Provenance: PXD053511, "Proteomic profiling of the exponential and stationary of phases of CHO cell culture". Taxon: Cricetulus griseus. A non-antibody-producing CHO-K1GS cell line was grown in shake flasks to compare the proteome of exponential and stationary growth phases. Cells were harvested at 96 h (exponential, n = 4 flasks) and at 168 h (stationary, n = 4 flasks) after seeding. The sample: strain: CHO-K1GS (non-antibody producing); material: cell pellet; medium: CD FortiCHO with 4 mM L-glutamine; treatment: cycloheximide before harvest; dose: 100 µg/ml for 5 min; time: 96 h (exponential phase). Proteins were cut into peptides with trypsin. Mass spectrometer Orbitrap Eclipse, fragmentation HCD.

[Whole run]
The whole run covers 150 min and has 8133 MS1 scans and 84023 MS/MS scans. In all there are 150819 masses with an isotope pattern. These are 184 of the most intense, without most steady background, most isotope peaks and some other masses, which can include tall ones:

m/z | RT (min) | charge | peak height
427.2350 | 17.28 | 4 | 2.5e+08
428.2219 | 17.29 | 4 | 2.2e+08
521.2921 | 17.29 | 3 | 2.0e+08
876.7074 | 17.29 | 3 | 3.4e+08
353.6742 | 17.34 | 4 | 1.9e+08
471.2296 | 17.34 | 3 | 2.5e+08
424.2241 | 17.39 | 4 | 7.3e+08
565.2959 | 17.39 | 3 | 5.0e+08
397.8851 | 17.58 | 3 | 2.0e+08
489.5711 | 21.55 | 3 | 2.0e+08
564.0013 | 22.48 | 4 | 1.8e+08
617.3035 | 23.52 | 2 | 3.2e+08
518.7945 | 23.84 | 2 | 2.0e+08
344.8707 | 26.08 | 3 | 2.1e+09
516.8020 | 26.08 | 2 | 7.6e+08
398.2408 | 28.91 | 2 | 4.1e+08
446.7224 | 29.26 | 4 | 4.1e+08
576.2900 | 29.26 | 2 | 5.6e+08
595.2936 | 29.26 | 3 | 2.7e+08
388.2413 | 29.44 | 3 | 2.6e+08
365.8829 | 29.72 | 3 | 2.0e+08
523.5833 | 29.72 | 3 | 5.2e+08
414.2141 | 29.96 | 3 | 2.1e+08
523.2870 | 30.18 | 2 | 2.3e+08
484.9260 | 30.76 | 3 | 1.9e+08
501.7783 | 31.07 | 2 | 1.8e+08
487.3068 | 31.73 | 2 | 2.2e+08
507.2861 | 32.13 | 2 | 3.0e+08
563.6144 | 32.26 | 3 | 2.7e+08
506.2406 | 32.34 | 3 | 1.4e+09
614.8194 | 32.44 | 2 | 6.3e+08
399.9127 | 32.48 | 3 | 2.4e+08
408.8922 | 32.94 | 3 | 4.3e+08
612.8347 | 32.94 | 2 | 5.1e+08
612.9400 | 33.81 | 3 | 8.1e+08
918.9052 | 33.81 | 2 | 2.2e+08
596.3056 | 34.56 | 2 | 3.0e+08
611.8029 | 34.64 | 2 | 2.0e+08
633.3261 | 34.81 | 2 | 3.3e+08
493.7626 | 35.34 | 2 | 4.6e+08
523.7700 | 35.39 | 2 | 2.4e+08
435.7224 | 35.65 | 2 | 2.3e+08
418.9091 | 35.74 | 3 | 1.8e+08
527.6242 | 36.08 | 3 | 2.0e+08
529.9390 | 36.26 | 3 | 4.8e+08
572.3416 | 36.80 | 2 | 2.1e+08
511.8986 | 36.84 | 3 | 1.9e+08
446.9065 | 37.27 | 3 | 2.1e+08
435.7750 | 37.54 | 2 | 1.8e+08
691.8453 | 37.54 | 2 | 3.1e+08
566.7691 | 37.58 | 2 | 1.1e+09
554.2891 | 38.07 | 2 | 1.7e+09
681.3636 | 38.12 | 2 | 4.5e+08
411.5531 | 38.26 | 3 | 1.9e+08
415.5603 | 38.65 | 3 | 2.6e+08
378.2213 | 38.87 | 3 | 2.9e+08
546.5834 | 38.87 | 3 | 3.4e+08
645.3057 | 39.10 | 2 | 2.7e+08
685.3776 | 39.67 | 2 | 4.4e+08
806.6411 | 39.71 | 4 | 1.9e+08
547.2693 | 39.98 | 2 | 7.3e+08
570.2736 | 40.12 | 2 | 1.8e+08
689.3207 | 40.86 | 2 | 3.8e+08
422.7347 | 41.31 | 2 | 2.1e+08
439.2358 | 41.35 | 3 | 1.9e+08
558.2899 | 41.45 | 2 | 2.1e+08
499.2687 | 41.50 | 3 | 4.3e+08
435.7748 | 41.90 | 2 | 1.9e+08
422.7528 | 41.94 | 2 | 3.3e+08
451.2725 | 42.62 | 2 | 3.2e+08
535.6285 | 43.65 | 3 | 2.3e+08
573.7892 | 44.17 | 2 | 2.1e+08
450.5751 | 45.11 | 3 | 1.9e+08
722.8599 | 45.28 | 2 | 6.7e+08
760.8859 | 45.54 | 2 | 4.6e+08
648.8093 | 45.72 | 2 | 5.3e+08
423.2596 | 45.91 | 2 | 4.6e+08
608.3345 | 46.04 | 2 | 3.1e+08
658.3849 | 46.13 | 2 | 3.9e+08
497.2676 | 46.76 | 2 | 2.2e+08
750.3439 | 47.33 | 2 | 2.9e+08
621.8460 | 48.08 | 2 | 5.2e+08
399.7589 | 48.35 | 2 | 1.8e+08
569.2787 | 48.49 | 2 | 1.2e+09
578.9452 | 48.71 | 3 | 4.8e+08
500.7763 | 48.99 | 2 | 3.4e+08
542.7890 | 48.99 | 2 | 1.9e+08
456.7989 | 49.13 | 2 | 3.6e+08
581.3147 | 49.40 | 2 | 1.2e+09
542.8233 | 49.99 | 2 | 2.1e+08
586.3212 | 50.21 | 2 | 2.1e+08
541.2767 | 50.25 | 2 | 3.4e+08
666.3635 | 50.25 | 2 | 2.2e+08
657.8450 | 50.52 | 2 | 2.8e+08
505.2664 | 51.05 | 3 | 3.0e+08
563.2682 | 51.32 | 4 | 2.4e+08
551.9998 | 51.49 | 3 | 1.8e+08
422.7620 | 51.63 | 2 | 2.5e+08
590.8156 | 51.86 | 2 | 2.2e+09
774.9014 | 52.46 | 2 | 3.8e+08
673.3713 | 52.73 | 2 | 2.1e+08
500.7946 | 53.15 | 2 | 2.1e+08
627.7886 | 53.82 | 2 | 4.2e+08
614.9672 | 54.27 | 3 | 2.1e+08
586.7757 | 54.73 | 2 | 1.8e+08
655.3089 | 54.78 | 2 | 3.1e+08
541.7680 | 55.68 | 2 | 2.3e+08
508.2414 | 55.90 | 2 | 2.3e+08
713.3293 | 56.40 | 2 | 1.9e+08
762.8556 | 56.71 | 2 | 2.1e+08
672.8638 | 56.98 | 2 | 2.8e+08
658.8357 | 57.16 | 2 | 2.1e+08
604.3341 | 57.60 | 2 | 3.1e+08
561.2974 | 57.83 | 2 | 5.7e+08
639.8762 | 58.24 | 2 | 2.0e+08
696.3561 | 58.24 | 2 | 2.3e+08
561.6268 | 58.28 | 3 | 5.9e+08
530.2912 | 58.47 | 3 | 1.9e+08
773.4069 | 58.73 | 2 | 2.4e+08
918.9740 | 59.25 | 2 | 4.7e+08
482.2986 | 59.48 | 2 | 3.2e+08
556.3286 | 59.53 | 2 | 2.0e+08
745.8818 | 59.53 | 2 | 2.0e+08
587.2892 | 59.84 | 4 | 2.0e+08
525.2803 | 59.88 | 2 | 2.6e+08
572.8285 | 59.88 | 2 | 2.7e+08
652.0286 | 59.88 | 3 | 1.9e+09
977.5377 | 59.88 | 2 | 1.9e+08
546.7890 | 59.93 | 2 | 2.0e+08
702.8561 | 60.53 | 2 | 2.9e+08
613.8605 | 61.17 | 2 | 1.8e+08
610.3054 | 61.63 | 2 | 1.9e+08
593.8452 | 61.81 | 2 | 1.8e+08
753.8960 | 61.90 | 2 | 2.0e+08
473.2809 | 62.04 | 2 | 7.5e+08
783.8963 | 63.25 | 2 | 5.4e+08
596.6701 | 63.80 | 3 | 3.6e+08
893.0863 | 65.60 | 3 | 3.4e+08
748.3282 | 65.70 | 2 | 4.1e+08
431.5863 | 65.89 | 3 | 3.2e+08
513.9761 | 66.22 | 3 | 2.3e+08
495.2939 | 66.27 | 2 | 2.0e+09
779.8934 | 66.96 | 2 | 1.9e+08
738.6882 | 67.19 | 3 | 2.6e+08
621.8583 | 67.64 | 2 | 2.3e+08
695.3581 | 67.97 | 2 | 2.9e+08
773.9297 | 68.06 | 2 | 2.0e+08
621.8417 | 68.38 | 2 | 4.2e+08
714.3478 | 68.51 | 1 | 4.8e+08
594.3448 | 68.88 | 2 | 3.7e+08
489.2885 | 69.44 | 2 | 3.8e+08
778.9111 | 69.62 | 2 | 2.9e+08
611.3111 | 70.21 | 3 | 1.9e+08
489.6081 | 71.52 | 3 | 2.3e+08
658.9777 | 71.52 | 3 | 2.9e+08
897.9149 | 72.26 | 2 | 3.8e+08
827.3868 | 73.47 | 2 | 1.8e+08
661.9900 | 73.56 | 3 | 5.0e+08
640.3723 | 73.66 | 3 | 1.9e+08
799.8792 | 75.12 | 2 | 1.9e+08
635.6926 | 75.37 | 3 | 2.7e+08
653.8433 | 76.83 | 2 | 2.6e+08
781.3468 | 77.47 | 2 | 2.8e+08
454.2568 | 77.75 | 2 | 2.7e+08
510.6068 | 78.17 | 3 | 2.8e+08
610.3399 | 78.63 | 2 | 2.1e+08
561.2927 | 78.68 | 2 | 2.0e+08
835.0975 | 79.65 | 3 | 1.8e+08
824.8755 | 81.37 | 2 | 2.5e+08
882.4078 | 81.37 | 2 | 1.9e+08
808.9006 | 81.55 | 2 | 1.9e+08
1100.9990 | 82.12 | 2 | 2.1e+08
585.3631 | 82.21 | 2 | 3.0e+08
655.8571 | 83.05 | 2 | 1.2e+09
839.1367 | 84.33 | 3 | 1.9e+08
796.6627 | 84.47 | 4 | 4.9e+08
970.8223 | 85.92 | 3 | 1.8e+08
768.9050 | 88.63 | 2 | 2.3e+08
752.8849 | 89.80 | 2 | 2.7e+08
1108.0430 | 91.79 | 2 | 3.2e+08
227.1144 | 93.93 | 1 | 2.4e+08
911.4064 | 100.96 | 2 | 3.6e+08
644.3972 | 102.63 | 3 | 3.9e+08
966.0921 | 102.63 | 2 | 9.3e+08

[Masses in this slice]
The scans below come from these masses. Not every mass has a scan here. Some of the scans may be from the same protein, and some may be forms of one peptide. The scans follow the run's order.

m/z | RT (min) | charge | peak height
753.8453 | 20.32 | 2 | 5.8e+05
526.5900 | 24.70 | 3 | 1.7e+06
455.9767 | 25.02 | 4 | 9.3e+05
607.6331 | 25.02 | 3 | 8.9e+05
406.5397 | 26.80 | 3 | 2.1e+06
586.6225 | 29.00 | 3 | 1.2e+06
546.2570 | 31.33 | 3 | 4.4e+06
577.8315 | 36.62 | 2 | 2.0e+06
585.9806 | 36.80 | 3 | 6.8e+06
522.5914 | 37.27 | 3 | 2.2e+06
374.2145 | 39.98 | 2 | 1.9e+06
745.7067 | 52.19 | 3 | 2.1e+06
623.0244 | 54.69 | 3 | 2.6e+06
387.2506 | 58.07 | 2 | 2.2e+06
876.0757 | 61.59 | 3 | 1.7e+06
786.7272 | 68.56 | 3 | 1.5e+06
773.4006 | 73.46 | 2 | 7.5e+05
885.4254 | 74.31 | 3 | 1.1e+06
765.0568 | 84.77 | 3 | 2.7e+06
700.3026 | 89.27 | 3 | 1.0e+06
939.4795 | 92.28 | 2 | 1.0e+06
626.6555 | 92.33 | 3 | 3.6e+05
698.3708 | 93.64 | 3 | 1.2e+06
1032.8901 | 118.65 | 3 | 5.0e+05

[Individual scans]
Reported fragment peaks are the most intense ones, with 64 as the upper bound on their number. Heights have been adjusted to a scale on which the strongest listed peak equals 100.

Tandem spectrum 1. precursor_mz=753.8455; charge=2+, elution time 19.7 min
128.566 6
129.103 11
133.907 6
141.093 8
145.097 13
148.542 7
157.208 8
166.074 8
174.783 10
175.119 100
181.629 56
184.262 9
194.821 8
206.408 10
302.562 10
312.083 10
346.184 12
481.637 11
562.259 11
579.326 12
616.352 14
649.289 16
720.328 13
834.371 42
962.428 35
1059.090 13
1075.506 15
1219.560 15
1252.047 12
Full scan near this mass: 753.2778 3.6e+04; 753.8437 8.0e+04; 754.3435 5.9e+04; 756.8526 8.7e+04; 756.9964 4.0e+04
Best match: TADGSLQNASSEGNR
Confidence: 99%
Fragment annotation: 145.10 -> a(2) | 175.12 -> y(1) | 346.18 -> y(3) | 562.26 -> y(5) | 649.29 -> y(6) | 720.33 -> y(7) | 834.37 -> y(8) | 962.43 -> y(9) | 1075.51 -> y(10) | 1219.56 -> y(12)

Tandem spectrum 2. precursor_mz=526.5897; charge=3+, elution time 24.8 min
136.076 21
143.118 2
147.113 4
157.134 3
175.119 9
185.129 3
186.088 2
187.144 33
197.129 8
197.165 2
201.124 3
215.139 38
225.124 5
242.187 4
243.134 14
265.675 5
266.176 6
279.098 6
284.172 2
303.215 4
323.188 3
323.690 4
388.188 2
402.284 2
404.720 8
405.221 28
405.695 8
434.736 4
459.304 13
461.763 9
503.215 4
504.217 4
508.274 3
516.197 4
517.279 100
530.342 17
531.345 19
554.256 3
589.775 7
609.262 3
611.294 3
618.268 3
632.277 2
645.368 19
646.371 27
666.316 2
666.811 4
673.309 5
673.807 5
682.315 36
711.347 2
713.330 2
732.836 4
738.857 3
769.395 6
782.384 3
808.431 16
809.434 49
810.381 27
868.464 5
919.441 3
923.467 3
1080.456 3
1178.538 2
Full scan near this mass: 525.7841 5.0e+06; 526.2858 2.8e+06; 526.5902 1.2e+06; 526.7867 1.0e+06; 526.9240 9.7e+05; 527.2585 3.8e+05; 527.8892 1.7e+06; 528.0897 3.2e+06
Best match: LDQSMEENQDLKK
Confidence: 90%
Fragment annotation: 147.11 -> y(1) | 201.12 -> a(2) | 611.29 -> y(10)^2 | 666.32 -> y(11)-H2O^2 | 666.81 -> y(11)-NH3^2 | 732.84 -> y(12)^2
Probably co-isolated: ELYDAGVKR [z=2] - 175.12 -> y(1) | 243.13 -> b(2) | 303.22 -> y(2) | 402.28 -> y(3) | 459.30 -> y(4) | 530.34 -> y(5) | 645.37 -> y(6) | 808.43 -> y(7)

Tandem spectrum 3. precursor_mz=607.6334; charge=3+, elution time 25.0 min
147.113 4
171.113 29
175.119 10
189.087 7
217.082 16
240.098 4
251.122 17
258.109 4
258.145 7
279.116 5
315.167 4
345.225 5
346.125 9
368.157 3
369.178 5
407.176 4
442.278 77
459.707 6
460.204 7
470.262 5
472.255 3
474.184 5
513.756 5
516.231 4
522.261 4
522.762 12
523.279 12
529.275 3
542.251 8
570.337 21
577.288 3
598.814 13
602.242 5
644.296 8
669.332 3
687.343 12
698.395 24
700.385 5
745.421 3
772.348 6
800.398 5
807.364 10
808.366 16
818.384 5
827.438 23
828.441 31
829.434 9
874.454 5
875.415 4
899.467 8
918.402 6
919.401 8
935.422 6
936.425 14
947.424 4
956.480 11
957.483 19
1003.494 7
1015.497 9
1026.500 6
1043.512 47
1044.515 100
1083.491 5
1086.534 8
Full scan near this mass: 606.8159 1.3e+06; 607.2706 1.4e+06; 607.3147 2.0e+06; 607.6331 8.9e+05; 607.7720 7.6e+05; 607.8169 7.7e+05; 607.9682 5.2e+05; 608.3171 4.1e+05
Best match: SRLDQSMEENQDLKK
Confidence: 90%
Fragment annotation: 147.11 -> y(1) | 472.26 -> b(4) | 669.33 -> b(6)-H2O | 687.34 -> b(6) | 745.42 -> y(6) | 818.38 -> b(7) | 874.45 -> y(7) | 947.42 -> b(8)
Probably co-isolated: AVSEEQQPGLR [z=2] - 171.11 -> b(2) | 175.12 -> y(1) | 258.15 -> b(3) | 345.23 -> y(3) | 442.28 -> y(4) | 516.23 -> b(5) | 570.34 -> y(5) | 698.40 -> y(6) | 772.35 -> b(7) | 827.44 -> y(7) | 956.48 -> y(8) | 1043.51 -> y(9)

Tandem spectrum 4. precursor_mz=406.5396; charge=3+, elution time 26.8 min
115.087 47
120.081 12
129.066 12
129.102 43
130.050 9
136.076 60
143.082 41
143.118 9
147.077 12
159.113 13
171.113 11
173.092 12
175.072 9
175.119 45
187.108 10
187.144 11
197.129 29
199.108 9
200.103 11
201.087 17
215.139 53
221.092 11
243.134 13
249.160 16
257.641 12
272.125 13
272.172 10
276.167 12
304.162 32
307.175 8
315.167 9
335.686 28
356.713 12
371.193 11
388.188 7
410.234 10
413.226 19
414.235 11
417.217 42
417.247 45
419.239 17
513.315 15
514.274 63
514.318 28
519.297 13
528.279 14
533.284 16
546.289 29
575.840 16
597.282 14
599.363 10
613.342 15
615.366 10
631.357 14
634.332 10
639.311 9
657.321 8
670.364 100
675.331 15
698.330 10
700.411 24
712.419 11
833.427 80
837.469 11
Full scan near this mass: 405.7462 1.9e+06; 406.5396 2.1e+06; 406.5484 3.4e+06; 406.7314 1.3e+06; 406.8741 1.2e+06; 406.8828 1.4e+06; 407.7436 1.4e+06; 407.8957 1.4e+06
Best match: AKDVEEELER
Confidence: 99%
Fragment annotation: 175.12 -> y(1) | 199.11 -> b(4)-NH3^2 | 304.16 -> y(2) | 315.17 -> b(3) | 414.24 -> b(4) | 417.25 -> y(3) | 528.28 -> y(4)-H2O | 546.29 -> y(4) | 657.32 -> y(5)-H2O | 675.33 -> y(5)
Probably co-isolated: AAEIYGVTHTR [z=3] - 143.08 -> b(2) | 272.13 -> b(3) | 276.17 -> y(2) | 413.23 -> y(3) | 514.27 -> y(4) | 613.34 -> y(5) | 670.36 -> y(6) | 833.43 -> y(7)

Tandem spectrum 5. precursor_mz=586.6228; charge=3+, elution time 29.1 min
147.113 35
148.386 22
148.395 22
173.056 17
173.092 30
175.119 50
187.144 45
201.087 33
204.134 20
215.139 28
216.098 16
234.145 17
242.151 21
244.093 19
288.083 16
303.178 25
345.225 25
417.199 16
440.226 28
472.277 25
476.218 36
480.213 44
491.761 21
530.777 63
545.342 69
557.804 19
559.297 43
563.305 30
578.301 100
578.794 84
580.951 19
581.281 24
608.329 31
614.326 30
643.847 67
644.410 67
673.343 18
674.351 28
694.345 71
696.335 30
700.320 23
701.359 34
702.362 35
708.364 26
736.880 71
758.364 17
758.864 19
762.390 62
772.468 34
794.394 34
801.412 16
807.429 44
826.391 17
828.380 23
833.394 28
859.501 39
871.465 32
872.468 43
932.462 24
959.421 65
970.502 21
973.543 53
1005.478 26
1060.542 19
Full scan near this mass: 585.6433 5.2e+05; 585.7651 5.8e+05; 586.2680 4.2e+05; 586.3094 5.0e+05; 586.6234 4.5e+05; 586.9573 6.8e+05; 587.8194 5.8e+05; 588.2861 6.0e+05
Best match: AKHNEQNELMTDISK
Confidence: 90%
Fragment annotation: 147.11 -> y(1) | 234.15 -> y(2) | 476.22 -> b(8)^2 | 563.31 -> y(5) | 580.95 -> precursor-NH3^3 | 581.28 -> y(10)-NH3^2 | 694.35 -> y(6) | 807.43 -> y(7)

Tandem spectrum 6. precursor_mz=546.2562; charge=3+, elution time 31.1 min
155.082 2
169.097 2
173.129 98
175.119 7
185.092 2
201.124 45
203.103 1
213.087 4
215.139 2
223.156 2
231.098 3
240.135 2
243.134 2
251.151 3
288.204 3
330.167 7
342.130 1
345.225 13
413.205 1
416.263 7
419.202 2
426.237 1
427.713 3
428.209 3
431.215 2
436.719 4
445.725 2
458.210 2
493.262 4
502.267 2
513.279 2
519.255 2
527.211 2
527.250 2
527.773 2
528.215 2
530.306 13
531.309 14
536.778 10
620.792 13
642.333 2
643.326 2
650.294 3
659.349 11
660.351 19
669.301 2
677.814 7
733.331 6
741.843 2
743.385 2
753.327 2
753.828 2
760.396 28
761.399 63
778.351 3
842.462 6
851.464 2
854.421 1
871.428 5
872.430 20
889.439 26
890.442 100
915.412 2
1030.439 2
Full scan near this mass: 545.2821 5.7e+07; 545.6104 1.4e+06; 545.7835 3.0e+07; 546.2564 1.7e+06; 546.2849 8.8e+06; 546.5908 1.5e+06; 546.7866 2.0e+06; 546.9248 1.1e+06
Best match: GPQNPLDHQMNTER
Confidence: 90%
Fragment annotation: 155.08 -> b(2) | 175.12 -> y(1) | 458.21 -> y(7)^2 | 519.26 -> y(4) | 527.25 -> y(13)^3 | 620.79 -> y(10)^2 | 650.29 -> y(5) | 669.30 -> y(11)-NH3^2 | 677.81 -> y(11)^2 | 733.33 -> y(12)-NH3^2 | 741.84 -> y(12)^2 | 778.35 -> y(6) | 915.41 -> y(7) | 1030.44 -> y(8)
Probably co-isolated: SLETENAGLR [z=2] - 201.12 -> b(2) | 288.20 -> y(2) | 330.17 -> b(3) | 345.23 -> y(3) | 416.26 -> y(4) | 431.22 -> b(4) | 530.31 -> y(5) | 659.35 -> y(6) | 760.40 -> y(7) | 889.44 -> y(8)

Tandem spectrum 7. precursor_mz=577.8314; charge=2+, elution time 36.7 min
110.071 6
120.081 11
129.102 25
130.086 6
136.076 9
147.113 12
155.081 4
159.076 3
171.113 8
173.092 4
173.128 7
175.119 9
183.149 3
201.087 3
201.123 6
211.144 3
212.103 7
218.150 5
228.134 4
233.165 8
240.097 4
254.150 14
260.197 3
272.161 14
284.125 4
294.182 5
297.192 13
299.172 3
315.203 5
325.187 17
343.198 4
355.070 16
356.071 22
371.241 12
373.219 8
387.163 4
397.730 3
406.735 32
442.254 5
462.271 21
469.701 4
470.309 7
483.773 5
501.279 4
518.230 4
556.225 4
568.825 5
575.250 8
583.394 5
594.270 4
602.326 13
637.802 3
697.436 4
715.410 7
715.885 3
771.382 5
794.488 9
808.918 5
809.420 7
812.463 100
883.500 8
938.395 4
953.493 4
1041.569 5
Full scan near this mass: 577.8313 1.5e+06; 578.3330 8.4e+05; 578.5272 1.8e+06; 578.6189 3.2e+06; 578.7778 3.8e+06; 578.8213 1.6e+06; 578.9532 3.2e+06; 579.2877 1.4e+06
Best match: LGTAPLTQPTR
Confidence: 99%
Fragment annotation: 155.08 -> internal TA-H2O | 159.08 -> internal GT | 171.11 -> b(2) | 173.09 -> internal TA | 175.12 -> y(1) | 183.15 -> internal PL-CO | 211.14 -> internal PL | 254.15 -> b(3)-H2O | 272.16 -> b(3) | 315.20 -> a(4) | 325.19 -> b(4)-H2O | 343.20 -> b(4) | 373.22 -> y(3) | 397.73 -> y(7)-H2O^2 | 406.74 -> y(7)^2 | 442.25 -> y(8)^2 | 483.77 -> y(9)-H2O^2 | 501.28 -> y(4) | 568.83 -> precursor-H2O^2 | 602.33 -> y(5) | 715.41 -> y(6) | 812.46 -> y(7) | 883.50 -> y(8) | 1041.57 -> y(10)

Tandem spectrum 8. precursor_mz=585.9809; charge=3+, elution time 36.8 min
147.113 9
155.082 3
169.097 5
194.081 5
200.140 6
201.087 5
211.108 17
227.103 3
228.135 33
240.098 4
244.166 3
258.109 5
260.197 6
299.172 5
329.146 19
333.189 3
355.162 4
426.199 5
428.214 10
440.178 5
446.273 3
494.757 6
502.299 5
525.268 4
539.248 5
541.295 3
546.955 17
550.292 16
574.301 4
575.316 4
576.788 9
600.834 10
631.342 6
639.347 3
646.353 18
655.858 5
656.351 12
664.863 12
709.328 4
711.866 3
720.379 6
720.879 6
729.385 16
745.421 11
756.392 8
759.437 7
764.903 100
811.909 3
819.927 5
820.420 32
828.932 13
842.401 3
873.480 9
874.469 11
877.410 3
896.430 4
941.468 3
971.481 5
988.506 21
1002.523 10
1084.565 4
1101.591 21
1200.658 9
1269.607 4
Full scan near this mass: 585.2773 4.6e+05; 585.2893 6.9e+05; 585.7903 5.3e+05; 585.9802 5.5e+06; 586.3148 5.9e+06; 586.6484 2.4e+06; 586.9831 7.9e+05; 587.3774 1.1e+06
Best match: VQAEQVLNDKENQIK
Confidence: 99%
Fragment annotation: 147.11 -> y(1) | 200.14 -> a(2) | 201.09 -> internal AE | 211.11 -> b(2)-NH3 | 228.14 -> b(2) | 240.10 -> internal EQ-H2O | 258.11 -> internal EQ | 260.20 -> y(2) | 299.17 -> b(3) | 329.15 -> internal QAE | 428.21 -> b(4) | 494.76 -> y(8)^2 | 502.30 -> y(4) | 539.25 -> b(5)-NH3 | 600.83 -> y(10)^2 | 631.34 -> y(5) | 655.86 -> y(11)-H2O^2 | 656.35 -> y(11)-NH3^2 | 664.86 -> y(11)^2 | 720.38 -> y(12)-H2O^2 | 720.88 -> y(12)-H2O^2 13C | 729.39 -> y(12)^2 | 756.39 -> y(13)-NH3^2 | 759.44 -> y(6) | 764.90 -> y(13)^2 | 819.93 -> y(14)-H2O^2 | 820.42 -> y(14)-NH3^2 | 828.93 -> y(14)^2 | 874.47 -> y(7) | 971.48 -> y(8)-NH3 | 988.51 -> y(8) | 1084.57 -> y(9)-NH3 | 1101.59 -> y(9) | 1200.66 -> y(10)
Probably co-isolated: APEQVAEIASR [z=2] - 169.10 -> b(2) | 333.19 -> y(3) | 426.20 -> b(4) | 446.27 -> y(4) | 525.27 -> b(5) | 575.32 -> y(5) | 646.35 -> y(6) | 745.42 -> y(7) | 873.48 -> y(8) | 1002.52 -> y(9)

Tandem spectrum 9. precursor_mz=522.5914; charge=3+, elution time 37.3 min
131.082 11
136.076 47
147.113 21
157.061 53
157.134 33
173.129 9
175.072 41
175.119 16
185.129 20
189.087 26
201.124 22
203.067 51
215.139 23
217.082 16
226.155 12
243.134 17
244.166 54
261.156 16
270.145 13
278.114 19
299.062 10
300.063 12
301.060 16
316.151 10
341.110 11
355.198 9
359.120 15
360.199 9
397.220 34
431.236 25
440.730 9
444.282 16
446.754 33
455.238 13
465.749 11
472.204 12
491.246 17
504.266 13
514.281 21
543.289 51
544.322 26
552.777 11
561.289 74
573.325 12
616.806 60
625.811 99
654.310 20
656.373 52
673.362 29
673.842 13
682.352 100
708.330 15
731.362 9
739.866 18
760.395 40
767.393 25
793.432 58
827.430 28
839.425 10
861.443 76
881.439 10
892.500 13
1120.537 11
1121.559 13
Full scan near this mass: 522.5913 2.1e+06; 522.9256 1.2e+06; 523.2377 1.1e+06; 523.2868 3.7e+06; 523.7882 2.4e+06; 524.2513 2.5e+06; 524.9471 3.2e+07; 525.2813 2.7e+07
Best match: SDLENDVHLGNQPK
Confidence: 99%
Fragment annotation: 147.11 -> y(1) | 175.07 -> a(2) | 203.07 -> b(2) | 215.14 -> internal LE-CO | 226.16 -> y(2)-H2O | 243.13 -> internal LE | 244.17 -> y(2) | 316.15 -> b(3) | 341.11 -> internal END-H2O | 355.20 -> y(3)-NH3 | 359.12 -> internal END | 397.22 -> y(7)^2 | 446.75 -> y(8)^2 | 455.24 -> y(12)^3 | 472.20 -> internal DLEN | 504.27 -> y(9)^2 | 543.29 -> y(5) | 552.78 -> y(10)-NH3^2 | 561.29 -> y(10)^2 | 616.81 -> y(11)-H2O^2 | 625.81 -> y(11)^2 | 656.37 -> y(6) | 673.84 -> y(12)-NH3^2 | 682.35 -> y(12)^2 | 739.87 -> y(13)^2 | 793.43 -> y(7) | 892.50 -> y(8)
Probably co-isolated: ALTSELANAR [z=2] - 175.12 -> y(1) | 185.13 -> b(2) | 360.20 -> y(3) | 431.24 -> y(4) | 544.32 -> y(5) | 673.36 -> y(6) | 760.40 -> y(7) | 861.44 -> y(8)

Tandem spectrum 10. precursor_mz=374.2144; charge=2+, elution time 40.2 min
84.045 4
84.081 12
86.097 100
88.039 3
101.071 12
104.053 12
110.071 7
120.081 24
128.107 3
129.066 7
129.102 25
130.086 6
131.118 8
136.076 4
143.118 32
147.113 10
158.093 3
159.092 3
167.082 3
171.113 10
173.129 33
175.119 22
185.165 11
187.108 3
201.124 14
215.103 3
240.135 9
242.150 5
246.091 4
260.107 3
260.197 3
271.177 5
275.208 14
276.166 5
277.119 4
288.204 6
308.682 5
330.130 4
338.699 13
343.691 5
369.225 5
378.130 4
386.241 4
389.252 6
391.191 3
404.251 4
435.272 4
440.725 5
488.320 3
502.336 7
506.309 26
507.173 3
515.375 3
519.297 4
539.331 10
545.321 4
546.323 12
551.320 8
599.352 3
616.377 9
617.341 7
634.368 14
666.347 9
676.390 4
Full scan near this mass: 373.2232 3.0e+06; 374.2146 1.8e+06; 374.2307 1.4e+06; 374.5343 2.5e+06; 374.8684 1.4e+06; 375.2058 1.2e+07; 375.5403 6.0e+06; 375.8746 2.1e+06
Best match: MGGLITR
Confidence: 95%
Fragment annotation: 86.10 -> L/I immonium | 104.05 -> M immonium | 158.09 -> y(1)-NH3 | 175.12 -> y(1) | 246.09 -> b(3) | 271.18 -> y(5)-H2O^2 | 276.17 -> y(2) | 389.25 -> y(3) | 502.34 -> y(4) | 599.35 -> y(6)-NH3 | 616.38 -> y(6)
Probably co-isolated: AGLVDDFEKK [z=3] - 129.07 -> b(2) | 147.11 -> y(1) | 242.15 -> b(3) | 275.21 -> y(2) | 404.25 -> y(3) | 551.32 -> y(4) | 666.35 -> y(5)

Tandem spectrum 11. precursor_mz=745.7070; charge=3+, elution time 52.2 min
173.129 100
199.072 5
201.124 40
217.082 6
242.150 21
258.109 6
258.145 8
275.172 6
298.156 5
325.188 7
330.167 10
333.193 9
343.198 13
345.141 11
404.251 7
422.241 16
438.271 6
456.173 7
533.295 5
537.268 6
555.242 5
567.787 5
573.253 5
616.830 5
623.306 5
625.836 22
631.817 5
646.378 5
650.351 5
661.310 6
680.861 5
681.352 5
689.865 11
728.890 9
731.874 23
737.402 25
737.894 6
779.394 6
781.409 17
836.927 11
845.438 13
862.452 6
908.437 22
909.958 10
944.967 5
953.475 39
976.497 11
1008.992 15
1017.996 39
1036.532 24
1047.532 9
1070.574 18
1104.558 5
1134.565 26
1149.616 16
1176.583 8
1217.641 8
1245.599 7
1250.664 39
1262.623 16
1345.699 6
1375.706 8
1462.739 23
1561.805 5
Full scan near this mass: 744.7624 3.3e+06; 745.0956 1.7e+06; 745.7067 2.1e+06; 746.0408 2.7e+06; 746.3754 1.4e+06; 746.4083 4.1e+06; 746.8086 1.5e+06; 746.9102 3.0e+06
Best match: SLESEQVSLQSANSELEKEK
Confidence: 99%
Fragment annotation: 173.13 -> a(2) | 199.07 -> internal ES-H2O | 201.12 -> b(2) | 217.08 -> internal ES | 258.11 -> internal EQ | 258.15 -> y(2)-H2O | 330.17 -> b(3) | 345.14 -> internal SEQ | 404.25 -> y(3) | 533.30 -> y(4) | 567.79 -> y(10)^2 | 623.31 -> y(11)-NH3^2 | 631.82 -> y(11)^2 | 646.38 -> y(5) | 731.87 -> y(13)^2 | 781.41 -> y(14)^2 | 836.93 -> y(15)-NH3^2 | 845.44 -> y(15)^2 | 862.45 -> y(7) | 909.96 -> y(16)^2 | 944.97 -> y(17)-NH3^2 | 953.48 -> y(17)^2 | 976.50 -> y(8) | 1008.99 -> y(18)-H2O^2 | 1018.00 -> y(18)^2 | 1047.53 -> y(9) | 1134.57 -> y(10) | 1245.60 -> y(11)-NH3 | 1262.62 -> y(11) | 1375.71 -> y(12) | 1462.74 -> y(13) | 1561.81 -> y(14)
Probably co-isolated: LQTLKEELDFQK [z=2] - 242.15 -> b(2) | 275.17 -> y(2) | 343.20 -> b(3) | 422.24 -> y(3) | 537.27 -> y(4) | 650.35 -> y(5) | 779.39 -> y(6) | 908.44 -> y(7) | 1036.53 -> y(8) | 1070.57 -> b(9) | 1149.62 -> y(9) | 1217.64 -> b(10) | 1250.66 -> y(10) | 1345.70 -> b(11)

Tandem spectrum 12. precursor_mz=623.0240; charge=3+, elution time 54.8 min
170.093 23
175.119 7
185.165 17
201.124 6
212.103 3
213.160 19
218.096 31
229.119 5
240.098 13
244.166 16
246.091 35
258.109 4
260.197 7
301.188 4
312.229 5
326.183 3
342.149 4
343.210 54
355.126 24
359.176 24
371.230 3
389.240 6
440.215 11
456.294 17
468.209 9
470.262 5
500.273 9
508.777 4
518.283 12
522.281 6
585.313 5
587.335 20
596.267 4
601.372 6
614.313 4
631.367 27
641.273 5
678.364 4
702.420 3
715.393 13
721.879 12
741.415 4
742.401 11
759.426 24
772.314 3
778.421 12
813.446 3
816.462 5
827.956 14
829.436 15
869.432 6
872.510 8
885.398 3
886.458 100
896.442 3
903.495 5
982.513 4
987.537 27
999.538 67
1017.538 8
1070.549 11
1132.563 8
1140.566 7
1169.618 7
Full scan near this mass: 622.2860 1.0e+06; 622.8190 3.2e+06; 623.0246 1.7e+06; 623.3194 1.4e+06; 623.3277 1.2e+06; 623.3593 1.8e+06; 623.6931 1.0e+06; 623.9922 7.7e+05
Best match: VLVLSSVVAGESQKPEPK
Confidence: 99%
Fragment annotation: 185.17 -> a(2) | 213.16 -> b(2) | 244.17 -> y(2) | 312.23 -> b(3) | 470.26 -> y(4) | 585.31 -> y(11)^2 | 678.36 -> y(13)^2 | 721.88 -> y(14)^2 | 778.42 -> y(15)^2 | 813.45 -> y(7) | 827.96 -> y(16)^2 | 1070.55 -> y(10) | 1169.62 -> y(11)
Probably co-isolated: NMLGNQMLPAR [z=2] - 175.12 -> y(1) | 246.09 -> b(2) | 343.21 -> y(3) | 359.18 -> b(3) | 456.29 -> y(4) | 587.34 -> y(5) | 715.39 -> y(6) | 829.44 -> y(7) | 886.46 -> y(8) | 999.54 -> y(9)

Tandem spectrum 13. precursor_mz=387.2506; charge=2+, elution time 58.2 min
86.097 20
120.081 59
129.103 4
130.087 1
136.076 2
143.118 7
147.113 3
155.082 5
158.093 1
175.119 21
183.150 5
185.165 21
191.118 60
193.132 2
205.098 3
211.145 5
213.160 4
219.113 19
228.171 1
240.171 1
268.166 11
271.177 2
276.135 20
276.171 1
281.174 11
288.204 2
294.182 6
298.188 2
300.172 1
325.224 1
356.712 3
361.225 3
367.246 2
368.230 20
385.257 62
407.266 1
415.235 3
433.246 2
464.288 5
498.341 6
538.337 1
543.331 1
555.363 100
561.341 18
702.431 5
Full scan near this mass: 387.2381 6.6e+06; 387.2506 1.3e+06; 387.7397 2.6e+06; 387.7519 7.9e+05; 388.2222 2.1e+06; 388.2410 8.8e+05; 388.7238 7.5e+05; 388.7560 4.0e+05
Best match: LVPGLFK
Confidence: 99%
Fragment annotation: 86.10 -> L/I immonium | 120.08 -> F immonium | 129.10 -> y(1)-H2O | 130.09 -> y(1)-NH3 | 147.11 -> y(1) | 185.17 -> a(2) | 213.16 -> b(2) | 268.17 -> internal PGL | 276.17 -> y(2)-H2O | 281.17 -> y(5)^2 | 294.18 -> y(2) | 407.27 -> y(3) | 415.24 -> internal PGLF | 464.29 -> y(4) | 561.34 -> y(5)

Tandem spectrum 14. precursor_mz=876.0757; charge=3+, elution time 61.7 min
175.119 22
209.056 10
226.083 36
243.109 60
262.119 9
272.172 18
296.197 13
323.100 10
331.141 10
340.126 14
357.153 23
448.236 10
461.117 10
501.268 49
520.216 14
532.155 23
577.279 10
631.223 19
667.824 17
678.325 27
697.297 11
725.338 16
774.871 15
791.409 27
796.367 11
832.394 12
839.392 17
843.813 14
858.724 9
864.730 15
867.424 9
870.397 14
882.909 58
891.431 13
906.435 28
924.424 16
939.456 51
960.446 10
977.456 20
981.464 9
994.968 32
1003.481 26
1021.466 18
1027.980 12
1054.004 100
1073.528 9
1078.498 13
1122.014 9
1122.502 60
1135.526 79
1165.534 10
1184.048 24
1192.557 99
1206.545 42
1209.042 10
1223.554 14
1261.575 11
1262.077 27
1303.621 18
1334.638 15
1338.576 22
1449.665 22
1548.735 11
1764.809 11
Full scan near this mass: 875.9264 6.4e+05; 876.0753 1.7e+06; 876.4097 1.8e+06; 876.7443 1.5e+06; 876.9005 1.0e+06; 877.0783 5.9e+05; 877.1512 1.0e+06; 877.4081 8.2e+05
Best match: NQNYTQLSEVDKANDDLTEC[Carbamidomethyl]IR
Confidence: 99%
Fragment annotation: 175.12 -> y(1) | 226.08 -> b(2)-NH3 | 243.11 -> b(2) | 340.13 -> b(3)-NH3 | 357.15 -> b(3) | 448.24 -> y(3) | 520.22 -> b(4) | 577.28 -> y(4) | 667.82 -> y(11)^2 | 678.33 -> y(5) | 725.34 -> y(12)^2 | 774.87 -> y(13)^2 | 791.41 -> y(6) | 839.39 -> y(14)^2 | 870.40 -> precursor-NH3^3 | 882.91 -> y(15)^2 | 906.44 -> y(7) | 939.46 -> y(16)^2 | 994.97 -> y(17)-NH3^2 | 1003.48 -> y(17)^2 | 1021.47 -> y(8) | 1054.00 -> y(18)^2 | 1184.05 -> y(20)-NH3^2 | 1192.56 -> y(20)^2 | 1206.55 -> y(10) | 1334.64 -> y(11) | 1449.67 -> y(12) | 1548.74 -> y(13) | 1764.81 -> y(15)

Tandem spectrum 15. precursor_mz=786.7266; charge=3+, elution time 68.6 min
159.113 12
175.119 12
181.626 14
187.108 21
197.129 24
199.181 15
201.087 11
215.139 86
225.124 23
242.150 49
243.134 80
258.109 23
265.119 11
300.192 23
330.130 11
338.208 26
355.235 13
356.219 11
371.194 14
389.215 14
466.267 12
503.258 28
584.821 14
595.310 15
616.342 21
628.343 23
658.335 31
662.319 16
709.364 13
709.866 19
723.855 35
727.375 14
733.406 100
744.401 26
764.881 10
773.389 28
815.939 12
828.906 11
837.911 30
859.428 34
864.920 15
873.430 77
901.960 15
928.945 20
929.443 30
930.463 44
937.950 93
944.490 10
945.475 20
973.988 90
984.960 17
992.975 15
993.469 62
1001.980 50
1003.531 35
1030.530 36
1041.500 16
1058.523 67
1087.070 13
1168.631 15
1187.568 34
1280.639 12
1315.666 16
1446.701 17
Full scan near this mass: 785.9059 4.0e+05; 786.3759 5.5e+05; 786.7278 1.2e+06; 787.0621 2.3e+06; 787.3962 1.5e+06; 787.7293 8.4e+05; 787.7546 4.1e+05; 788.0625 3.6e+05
Best match: ELLQEAEVMKEQADQLNNQK
Confidence: 99%
Fragment annotation: 201.09 -> internal EA | 215.14 -> a(2) | 225.12 -> b(2)-H2O | 242.15 -> internal LQ | 243.13 -> b(2) | 258.11 -> internal QE | 330.13 -> internal EAE | 338.21 -> b(3)-H2O | 355.24 -> internal LLQ | 356.22 -> b(3) | 371.19 -> internal LQE | 389.22 -> y(3) | 466.27 -> b(4)-H2O | 503.26 -> y(4) | 595.31 -> b(5)-H2O | 616.34 -> y(5) | 658.34 -> y(11)^2 | 723.86 -> y(12)^2 | 727.38 -> y(6)-NH3 | 744.40 -> y(6) | 764.88 -> y(13)-NH3^2 | 773.39 -> y(13)^2 | 828.91 -> y(14)-H2O^2 | 837.91 -> y(14)^2 | 859.43 -> y(7) | 864.92 -> y(15)-NH3^2 | 873.43 -> y(15)^2 | 928.95 -> y(16)-H2O^2 | 929.44 -> y(16)-NH3^2 | 930.46 -> y(8) | 937.95 -> y(16)^2 | 992.98 -> y(17)-H2O^2 | 993.47 -> y(17)-NH3^2 | 1001.98 -> y(17)^2 | 1041.50 -> y(9)-NH3 | 1058.52 -> y(9) | 1187.57 -> y(10) | 1315.67 -> y(11) | 1446.70 -> y(12)

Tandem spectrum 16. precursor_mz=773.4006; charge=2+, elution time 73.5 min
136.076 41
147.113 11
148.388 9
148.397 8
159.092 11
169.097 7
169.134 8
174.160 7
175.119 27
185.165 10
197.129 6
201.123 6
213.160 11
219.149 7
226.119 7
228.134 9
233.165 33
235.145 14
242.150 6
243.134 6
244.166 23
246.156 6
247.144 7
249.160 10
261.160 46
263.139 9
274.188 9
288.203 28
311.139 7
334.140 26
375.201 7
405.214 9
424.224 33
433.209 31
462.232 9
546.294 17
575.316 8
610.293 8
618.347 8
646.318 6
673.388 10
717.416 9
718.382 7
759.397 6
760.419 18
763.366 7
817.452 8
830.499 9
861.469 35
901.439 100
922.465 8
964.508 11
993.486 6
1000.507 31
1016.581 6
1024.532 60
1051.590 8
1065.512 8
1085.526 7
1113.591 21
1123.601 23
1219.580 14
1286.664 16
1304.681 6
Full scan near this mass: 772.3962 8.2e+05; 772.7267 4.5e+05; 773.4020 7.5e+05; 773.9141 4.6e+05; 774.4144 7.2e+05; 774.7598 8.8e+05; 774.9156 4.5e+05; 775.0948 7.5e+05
Best match: ADFVIVPSEGIENR
Confidence: 90%
Fragment annotation: 175.12 -> y(1) | 334.14 -> b(3) | 405.21 -> a(4) | 433.21 -> b(4) | 546.29 -> b(5) | 901.44 -> y(8) | 1000.51 -> y(9) | 1113.59 -> y(10)
Probably co-isolated: LFYVYTSGTTGLPK [z=2] - 147.11 -> y(1) | 244.17 -> y(2) | 261.16 -> b(2) | 424.22 -> b(3) | 673.39 -> y(7) | 760.42 -> y(8) | 861.47 -> y(9) | 1024.53 -> y(10) | 1123.60 -> y(11) | 1286.66 -> y(12)

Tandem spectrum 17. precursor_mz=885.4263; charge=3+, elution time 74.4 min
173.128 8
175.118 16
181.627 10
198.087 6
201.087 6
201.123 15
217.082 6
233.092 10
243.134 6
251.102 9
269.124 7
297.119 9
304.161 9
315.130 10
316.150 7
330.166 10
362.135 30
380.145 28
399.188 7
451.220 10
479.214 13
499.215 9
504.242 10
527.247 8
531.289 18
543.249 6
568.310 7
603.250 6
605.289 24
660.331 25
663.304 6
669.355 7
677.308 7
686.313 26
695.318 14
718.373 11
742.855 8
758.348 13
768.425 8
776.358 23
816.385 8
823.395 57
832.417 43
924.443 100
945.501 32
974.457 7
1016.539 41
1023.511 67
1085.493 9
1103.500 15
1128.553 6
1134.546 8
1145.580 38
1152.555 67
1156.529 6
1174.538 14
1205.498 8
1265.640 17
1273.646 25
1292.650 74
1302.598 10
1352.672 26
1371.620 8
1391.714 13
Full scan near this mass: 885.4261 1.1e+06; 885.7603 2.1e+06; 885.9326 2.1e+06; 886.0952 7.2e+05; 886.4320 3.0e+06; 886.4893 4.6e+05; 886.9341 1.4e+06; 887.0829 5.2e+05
Best match: EANFDKAPTEAQSLEVTYENLER
Confidence: 99%
Fragment annotation: 173.13 -> internal SL-CO | 175.12 -> y(1) | 201.09 -> b(2) | 201.12 -> internal SL | 243.13 -> internal LE | 297.12 -> b(3)-H2O | 304.16 -> y(2) | 315.13 -> b(3) | 330.17 -> internal SLE | 399.19 -> internal APTE | 527.25 -> internal PTEAQ | 531.29 -> y(4) | 543.25 -> b(10)-H2O^2 | 660.33 -> y(5) | 686.31 -> b(13)-H2O^2 | 695.32 -> b(13)^2 | 742.86 -> b(14)-H2O^2 | 758.35 -> b(7)-H2O | 776.36 -> b(7) | 816.39 -> b(15)^2 | 823.40 -> y(6) | 924.44 -> y(7) | 974.46 -> b(9) | 1023.51 -> y(8) | 1085.49 -> b(10)-H2O | 1103.50 -> b(10) | 1134.55 -> y(9)-H2O | 1152.56 -> y(9) | 1156.53 -> b(11)-H2O | 1174.54 -> b(11) | 1265.64 -> y(10) | 1302.60 -> b(12) | 1352.67 -> y(11) | 1371.62 -> b(13)-H2O
Probably co-isolated: YSEVFEAINITNNEK [z=2] - 251.10 -> b(2) | 380.15 -> b(3) | 479.21 -> b(4) | 504.24 -> y(4) | 605.29 -> y(5) | 718.37 -> y(6) | 832.42 -> y(7) | 945.50 -> y(8) | 1016.54 -> y(9) | 1145.58 -> y(10) | 1292.65 -> y(11) | 1391.71 -> y(12)

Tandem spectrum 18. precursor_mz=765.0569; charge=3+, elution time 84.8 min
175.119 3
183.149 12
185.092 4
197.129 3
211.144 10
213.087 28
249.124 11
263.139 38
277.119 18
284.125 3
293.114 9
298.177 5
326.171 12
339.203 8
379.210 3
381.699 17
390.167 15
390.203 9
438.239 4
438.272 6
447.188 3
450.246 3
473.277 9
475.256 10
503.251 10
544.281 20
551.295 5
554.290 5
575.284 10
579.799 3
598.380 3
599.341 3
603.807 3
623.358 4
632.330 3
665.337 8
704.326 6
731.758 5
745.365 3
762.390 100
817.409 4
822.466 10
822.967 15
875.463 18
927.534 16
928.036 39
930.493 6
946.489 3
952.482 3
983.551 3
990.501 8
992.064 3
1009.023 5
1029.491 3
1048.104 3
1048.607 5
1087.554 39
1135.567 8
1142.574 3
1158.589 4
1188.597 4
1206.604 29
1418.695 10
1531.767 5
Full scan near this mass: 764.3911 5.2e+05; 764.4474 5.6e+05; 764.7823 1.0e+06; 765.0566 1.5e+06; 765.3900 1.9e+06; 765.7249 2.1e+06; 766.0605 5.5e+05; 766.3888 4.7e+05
Best match: FELLEKDPYAPDIPNTAFGR
Confidence: 99%
Fragment annotation: 175.12 -> y(1) | 183.15 -> internal IP-CO | 185.09 -> internal DP-CO | 211.14 -> internal IP | 213.09 -> internal DP | 249.12 -> a(2) | 277.12 -> b(2) | 284.13 -> internal APD | 326.17 -> internal PDI | 379.21 -> y(3) | 381.70 -> y(7)^2 | 390.20 -> b(3) | 438.24 -> y(8)^2 | 447.19 -> internal DPYA | 450.25 -> y(4) | 544.28 -> y(10)^2 | 551.30 -> y(5) | 579.80 -> y(11)^2 | 603.81 -> b(10)^2 | 632.33 -> b(5) | 665.34 -> y(6) | 745.37 -> y(7)-NH3 | 762.39 -> y(7) | 952.48 -> y(17)^2 | 990.50 -> y(9) | 1009.02 -> y(18)^2 | 1087.55 -> y(10) | 1135.57 -> b(9) | 1158.59 -> y(11) | 1188.60 -> b(10)-H2O | 1206.60 -> b(10) | 1418.70 -> b(12) | 1531.77 -> b(13)

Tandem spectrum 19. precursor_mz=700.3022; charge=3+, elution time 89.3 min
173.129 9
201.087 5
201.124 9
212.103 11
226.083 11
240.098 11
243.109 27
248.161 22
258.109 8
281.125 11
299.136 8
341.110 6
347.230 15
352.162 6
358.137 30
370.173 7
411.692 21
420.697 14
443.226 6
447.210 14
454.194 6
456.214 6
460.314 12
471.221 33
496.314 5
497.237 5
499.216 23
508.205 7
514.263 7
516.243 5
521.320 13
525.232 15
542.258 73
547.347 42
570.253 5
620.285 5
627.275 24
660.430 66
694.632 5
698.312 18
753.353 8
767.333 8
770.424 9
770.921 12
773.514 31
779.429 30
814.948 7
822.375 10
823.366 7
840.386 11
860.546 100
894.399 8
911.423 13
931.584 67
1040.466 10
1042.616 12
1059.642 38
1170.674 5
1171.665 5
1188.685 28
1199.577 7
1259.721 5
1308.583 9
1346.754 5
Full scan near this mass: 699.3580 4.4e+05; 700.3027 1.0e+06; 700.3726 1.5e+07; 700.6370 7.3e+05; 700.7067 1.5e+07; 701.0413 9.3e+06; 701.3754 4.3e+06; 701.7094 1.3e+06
Best match: no reliable match

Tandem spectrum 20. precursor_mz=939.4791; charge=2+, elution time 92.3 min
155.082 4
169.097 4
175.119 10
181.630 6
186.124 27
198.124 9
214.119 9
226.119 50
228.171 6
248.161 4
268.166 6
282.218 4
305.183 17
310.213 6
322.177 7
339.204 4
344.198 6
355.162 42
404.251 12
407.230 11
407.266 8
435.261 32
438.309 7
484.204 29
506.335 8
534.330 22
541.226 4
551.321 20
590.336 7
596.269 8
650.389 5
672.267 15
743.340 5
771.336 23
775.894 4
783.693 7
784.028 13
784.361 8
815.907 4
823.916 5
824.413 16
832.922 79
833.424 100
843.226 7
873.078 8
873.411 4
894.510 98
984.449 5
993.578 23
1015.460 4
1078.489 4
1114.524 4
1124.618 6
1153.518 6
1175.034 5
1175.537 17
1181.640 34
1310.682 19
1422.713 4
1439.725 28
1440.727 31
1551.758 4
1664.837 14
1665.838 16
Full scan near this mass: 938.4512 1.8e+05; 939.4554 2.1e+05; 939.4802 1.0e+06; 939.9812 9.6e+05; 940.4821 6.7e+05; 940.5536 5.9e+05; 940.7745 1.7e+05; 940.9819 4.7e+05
Best match: NVPQEEGMVPFVFVGTK
Confidence: 99%
Fragment annotation: 186.12 -> a(2) | 198.12 -> internal PQ-CO | 214.12 -> b(2) | 226.12 -> internal PQ | 248.16 -> y(2) | 305.18 -> y(3) | 344.20 -> internal VPF | 355.16 -> internal PQE | 404.25 -> y(4) | 484.20 -> internal PQEE | 541.23 -> internal PQEEG | 551.32 -> y(5) | 590.34 -> internal PFVFV | 650.39 -> y(6) | 672.27 -> internal PQEEGM | 823.92 -> y(15)-H2O^2 | 824.41 -> y(15)-NH3^2 | 832.92 -> y(15)^2 | 833.42 -> y(15)^2 13C | 894.51 -> y(8) | 984.45 -> b(9) | 993.58 -> y(9) | 1124.62 -> y(10) | 1181.64 -> y(11) | 1310.68 -> y(12) | 1439.73 -> y(13) | 1440.73 -> y(13) 13C | 1664.84 -> y(15) | 1665.84 -> y(15) 13C

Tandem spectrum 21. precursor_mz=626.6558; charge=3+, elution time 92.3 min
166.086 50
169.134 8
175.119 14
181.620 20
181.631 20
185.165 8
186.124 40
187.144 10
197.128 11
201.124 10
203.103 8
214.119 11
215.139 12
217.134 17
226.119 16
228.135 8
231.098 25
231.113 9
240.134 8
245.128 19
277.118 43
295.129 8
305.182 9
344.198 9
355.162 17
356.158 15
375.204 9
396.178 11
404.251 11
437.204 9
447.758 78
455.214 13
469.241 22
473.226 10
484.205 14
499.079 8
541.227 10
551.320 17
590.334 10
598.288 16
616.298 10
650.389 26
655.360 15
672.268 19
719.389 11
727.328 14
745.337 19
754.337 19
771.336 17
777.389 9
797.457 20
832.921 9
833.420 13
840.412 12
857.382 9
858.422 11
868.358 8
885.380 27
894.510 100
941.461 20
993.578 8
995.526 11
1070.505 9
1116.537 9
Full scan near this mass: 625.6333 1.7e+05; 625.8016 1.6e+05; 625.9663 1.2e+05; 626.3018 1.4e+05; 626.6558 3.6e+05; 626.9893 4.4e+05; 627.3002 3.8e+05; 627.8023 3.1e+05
The same neutral mass as scan 20, at another charge and at about the same time. Recurring here: scan 20's b(2), y(3), y(4), y(5), y(6), y(8), y(9) and y(15)^2.
Best match: NVPQEEGMVPFVFVGTK
Confidence: 99%
Fragment annotation: 186.12 -> a(2) | 214.12 -> b(2) | 305.18 -> y(3) | 344.20 -> internal VPF | 355.16 -> internal PQE | 404.25 -> y(4) | 447.76 -> y(8)^2 | 484.21 -> internal PQEE | 541.23 -> internal PQEEG | 551.32 -> y(5) | 590.33 -> internal PFVFV | 650.39 -> y(6) | 672.27 -> internal PQEEGM | 754.34 -> b(7) | 797.46 -> y(7) | 832.92 -> y(15)^2 | 833.42 -> y(15)^2 13C | 857.38 -> a(8) | 868.36 -> b(8)-NH3 | 885.38 -> b(8) | 894.51 -> y(8) | 993.58 -> y(9)

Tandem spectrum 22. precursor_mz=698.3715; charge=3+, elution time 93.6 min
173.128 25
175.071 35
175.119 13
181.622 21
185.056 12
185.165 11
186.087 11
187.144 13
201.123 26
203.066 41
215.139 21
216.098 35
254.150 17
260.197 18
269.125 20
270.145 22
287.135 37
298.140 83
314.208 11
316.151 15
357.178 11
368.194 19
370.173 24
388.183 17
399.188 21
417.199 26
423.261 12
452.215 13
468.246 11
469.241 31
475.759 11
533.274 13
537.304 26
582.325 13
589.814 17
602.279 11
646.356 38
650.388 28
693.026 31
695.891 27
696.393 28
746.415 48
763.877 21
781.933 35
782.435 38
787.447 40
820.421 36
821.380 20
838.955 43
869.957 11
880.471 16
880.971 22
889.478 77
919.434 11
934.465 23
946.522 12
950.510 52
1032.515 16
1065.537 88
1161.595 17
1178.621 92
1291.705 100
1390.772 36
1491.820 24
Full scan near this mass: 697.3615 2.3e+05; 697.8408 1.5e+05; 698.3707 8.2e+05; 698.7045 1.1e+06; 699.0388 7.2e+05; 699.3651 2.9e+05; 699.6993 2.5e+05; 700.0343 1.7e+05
Best match: DSITNATVLLDYHLNYLK
Confidence: 99%
Fragment annotation: 173.13 -> internal SI-CO | 175.07 -> a(2) | 185.06 -> b(2)-H2O | 186.09 -> internal NA | 187.14 -> internal IT-CO | 201.12 -> internal SI | 203.07 -> b(2) | 215.14 -> internal IT | 216.10 -> internal TN | 260.20 -> y(2) | 269.13 -> internal TNA-H2O | 287.14 -> internal TNA | 298.14 -> b(3)-H2O | 314.21 -> internal TVL | 316.15 -> b(3) | 388.18 -> internal TNAT | 399.19 -> b(4)-H2O | 417.20 -> b(4) | 423.26 -> y(3) | 475.76 -> y(7)^2 | 533.27 -> y(8)^2 | 537.30 -> y(4) | 589.81 -> y(9)^2 | 602.28 -> b(6) | 646.36 -> y(10)^2 | 650.39 -> y(5) | 695.89 -> y(11)^2 | 696.39 -> y(11)^2 13C | 746.42 -> y(12)^2 | 781.93 -> y(13)^2 | 782.44 -> y(13)^2 13C | 787.45 -> y(6) | 838.96 -> y(14)^2 | 880.47 -> y(15)-H2O^2 | 880.97 -> y(15)-NH3^2 | 889.48 -> y(15)^2 | 950.51 -> y(7) | 1065.54 -> y(8) | 1161.60 -> y(9)-NH3 | 1178.62 -> y(9) | 1291.71 -> y(10) | 1390.77 -> y(11) | 1491.82 -> y(12)

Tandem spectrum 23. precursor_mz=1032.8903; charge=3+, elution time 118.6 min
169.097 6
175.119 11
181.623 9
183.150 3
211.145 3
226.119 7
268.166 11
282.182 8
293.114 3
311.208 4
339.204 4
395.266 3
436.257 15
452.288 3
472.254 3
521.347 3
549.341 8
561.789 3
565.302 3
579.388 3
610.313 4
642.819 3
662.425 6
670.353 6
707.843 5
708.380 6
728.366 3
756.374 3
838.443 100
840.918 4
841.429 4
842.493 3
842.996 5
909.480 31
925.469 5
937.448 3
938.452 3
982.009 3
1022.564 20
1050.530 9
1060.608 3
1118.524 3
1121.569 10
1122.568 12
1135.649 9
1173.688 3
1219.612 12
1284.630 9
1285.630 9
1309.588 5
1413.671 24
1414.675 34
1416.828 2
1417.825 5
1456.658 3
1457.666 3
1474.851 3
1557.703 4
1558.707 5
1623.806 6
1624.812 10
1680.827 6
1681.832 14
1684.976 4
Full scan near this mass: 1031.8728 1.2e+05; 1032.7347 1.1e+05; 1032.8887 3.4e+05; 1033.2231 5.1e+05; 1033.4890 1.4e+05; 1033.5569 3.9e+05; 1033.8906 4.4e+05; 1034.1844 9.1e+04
Best match: APQPPDMSLLAYEPLGPALLLAPAPTPAER
Confidence: 99%
Fragment annotation: 169.10 -> b(2) | 175.12 -> y(1) | 183.15 -> internal PL-CO | 211.15 -> internal PL | 226.12 -> internal PQ | 268.17 -> internal PLG | 282.18 -> internal PAL | 293.11 -> internal YE | 339.20 -> internal LGPA | 395.27 -> internal PALL | 436.26 -> internal PLGPA | 472.25 -> y(4) | 549.34 -> internal PLGPAL | 579.39 -> internal PALLLA | 670.35 -> y(6) | 838.44 -> y(8) | 842.49 -> y(17)^2 | 843.00 -> y(17)^2 13C | 909.48 -> y(9) | 937.45 -> b(9) | 938.45 -> b(9) 13C | 1022.56 -> y(10) | 1050.53 -> b(10) | 1121.57 -> b(11) | 1122.57 -> b(11) 13C | 1135.65 -> y(11) | 1284.63 -> b(12) | 1285.63 -> b(12) 13C | 1413.67 -> b(13) | 1414.68 -> b(13) 13C | 1416.83 -> y(14) | 1623.81 -> b(15) | 1624.81 -> b(15) 13C | 1680.83 -> b(16)

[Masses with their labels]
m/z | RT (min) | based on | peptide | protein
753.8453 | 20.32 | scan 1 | TADGSLQNASSEGNR | Fmr1
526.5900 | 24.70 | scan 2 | LDQSMEENQDLKK | Dixdc1
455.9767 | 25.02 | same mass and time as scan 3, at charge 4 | SRLDQSMEENQDLKK | Dixdc1
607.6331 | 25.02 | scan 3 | SRLDQSMEENQDLKK | Dixdc1
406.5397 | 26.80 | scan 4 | AKDVEEELER | Melanoma inhibitory activity protein 2 (A0A9J7JU02)
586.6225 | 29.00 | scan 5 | AKHNEQNELMTDISK | Melanoma inhibitory activity protein 2 (A0A9J7JU02)
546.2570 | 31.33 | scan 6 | GPQNPLDHQMNTER | Melanoma inhibitory activity protein 2 (A0A9J7JU02)
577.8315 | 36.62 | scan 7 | LGTAPLTQPTR | Col16a1
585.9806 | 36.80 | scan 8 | VQAEQVLNDKENQIK | Melanoma inhibitory activity protein 2 (A0A9J7JU02)
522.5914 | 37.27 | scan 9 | SDLENDVHLGNQPK | Melanoma inhibitory activity protein 2 (A0A9J7JU02)
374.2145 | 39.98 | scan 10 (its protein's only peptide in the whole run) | MGGLITR | Uncharacterized protein (G3H9H1) (rests on one peptide)
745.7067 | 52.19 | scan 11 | SLESEQVSLQSANSELEKEK | Melanoma inhibitory activity protein 2 (A0A9J7JU02)
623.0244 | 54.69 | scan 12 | VLVLSSVVAGESQKPEPK | Fmr1
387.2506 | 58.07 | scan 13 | LVPGLFK | Polycomb group RING finger protein 2 (G3H5V9)
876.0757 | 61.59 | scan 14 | NQNYTQLSEVDKANDDLTEC[Carbamidomethyl]IR | Melanoma inhibitory activity protein 2 (A0A9J7JU02)
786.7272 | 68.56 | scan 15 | ELLQEAEVMKEQADQLNNQK | Melanoma inhibitory activity protein 2 (A0A9J7JU02)
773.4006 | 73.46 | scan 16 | ADFVIVPSEGIENR | Dixdc1
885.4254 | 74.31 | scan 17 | EANFDKAPTEAQSLEVTYENLER | a variant or close relative of Melanoma inhibitory activity protein 2 (A0A9J7JU02)
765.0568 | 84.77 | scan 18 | FELLEKDPYAPDIPNTAFGR | Melanoma inhibitory activity protein 2 (A0A9J7JU02)
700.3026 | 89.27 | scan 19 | unknown | -
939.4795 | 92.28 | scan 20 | NVPQEEGMVPFVFVGTK | a variant or close relative of Fmr1
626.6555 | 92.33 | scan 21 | NVPQEEGMVPFVFVGTK | a variant or close relative of Fmr1
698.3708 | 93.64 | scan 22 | DSITNATVLLDYHLNYLK | Fmr1
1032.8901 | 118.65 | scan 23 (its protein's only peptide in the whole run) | APQPPDMSLLAYEPLGPALLLAPAPTPAER | Znf219 (rests on one peptide)

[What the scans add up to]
- Scans 1, 12, 20, 21 and 22: 4 peptides of Fragile X messenger ribonucleoprotein 1 (Fmr1, A0A9J7GL50) or of its close relatives.
- Scans 2, 3 and 16: 3 peptides of Dixin (Dixdc1, A0A9J7JKI6). These scans cover residues 266-279 and 369-383 of its 713 residues.
- Scans 4, 5, 6, 8, 9, 11, 14, 15, 17 and 18: 10 peptides of Melanoma inhibitory activity protein 2 (LOC100768570, A0A9J7JU02) or of its close relatives.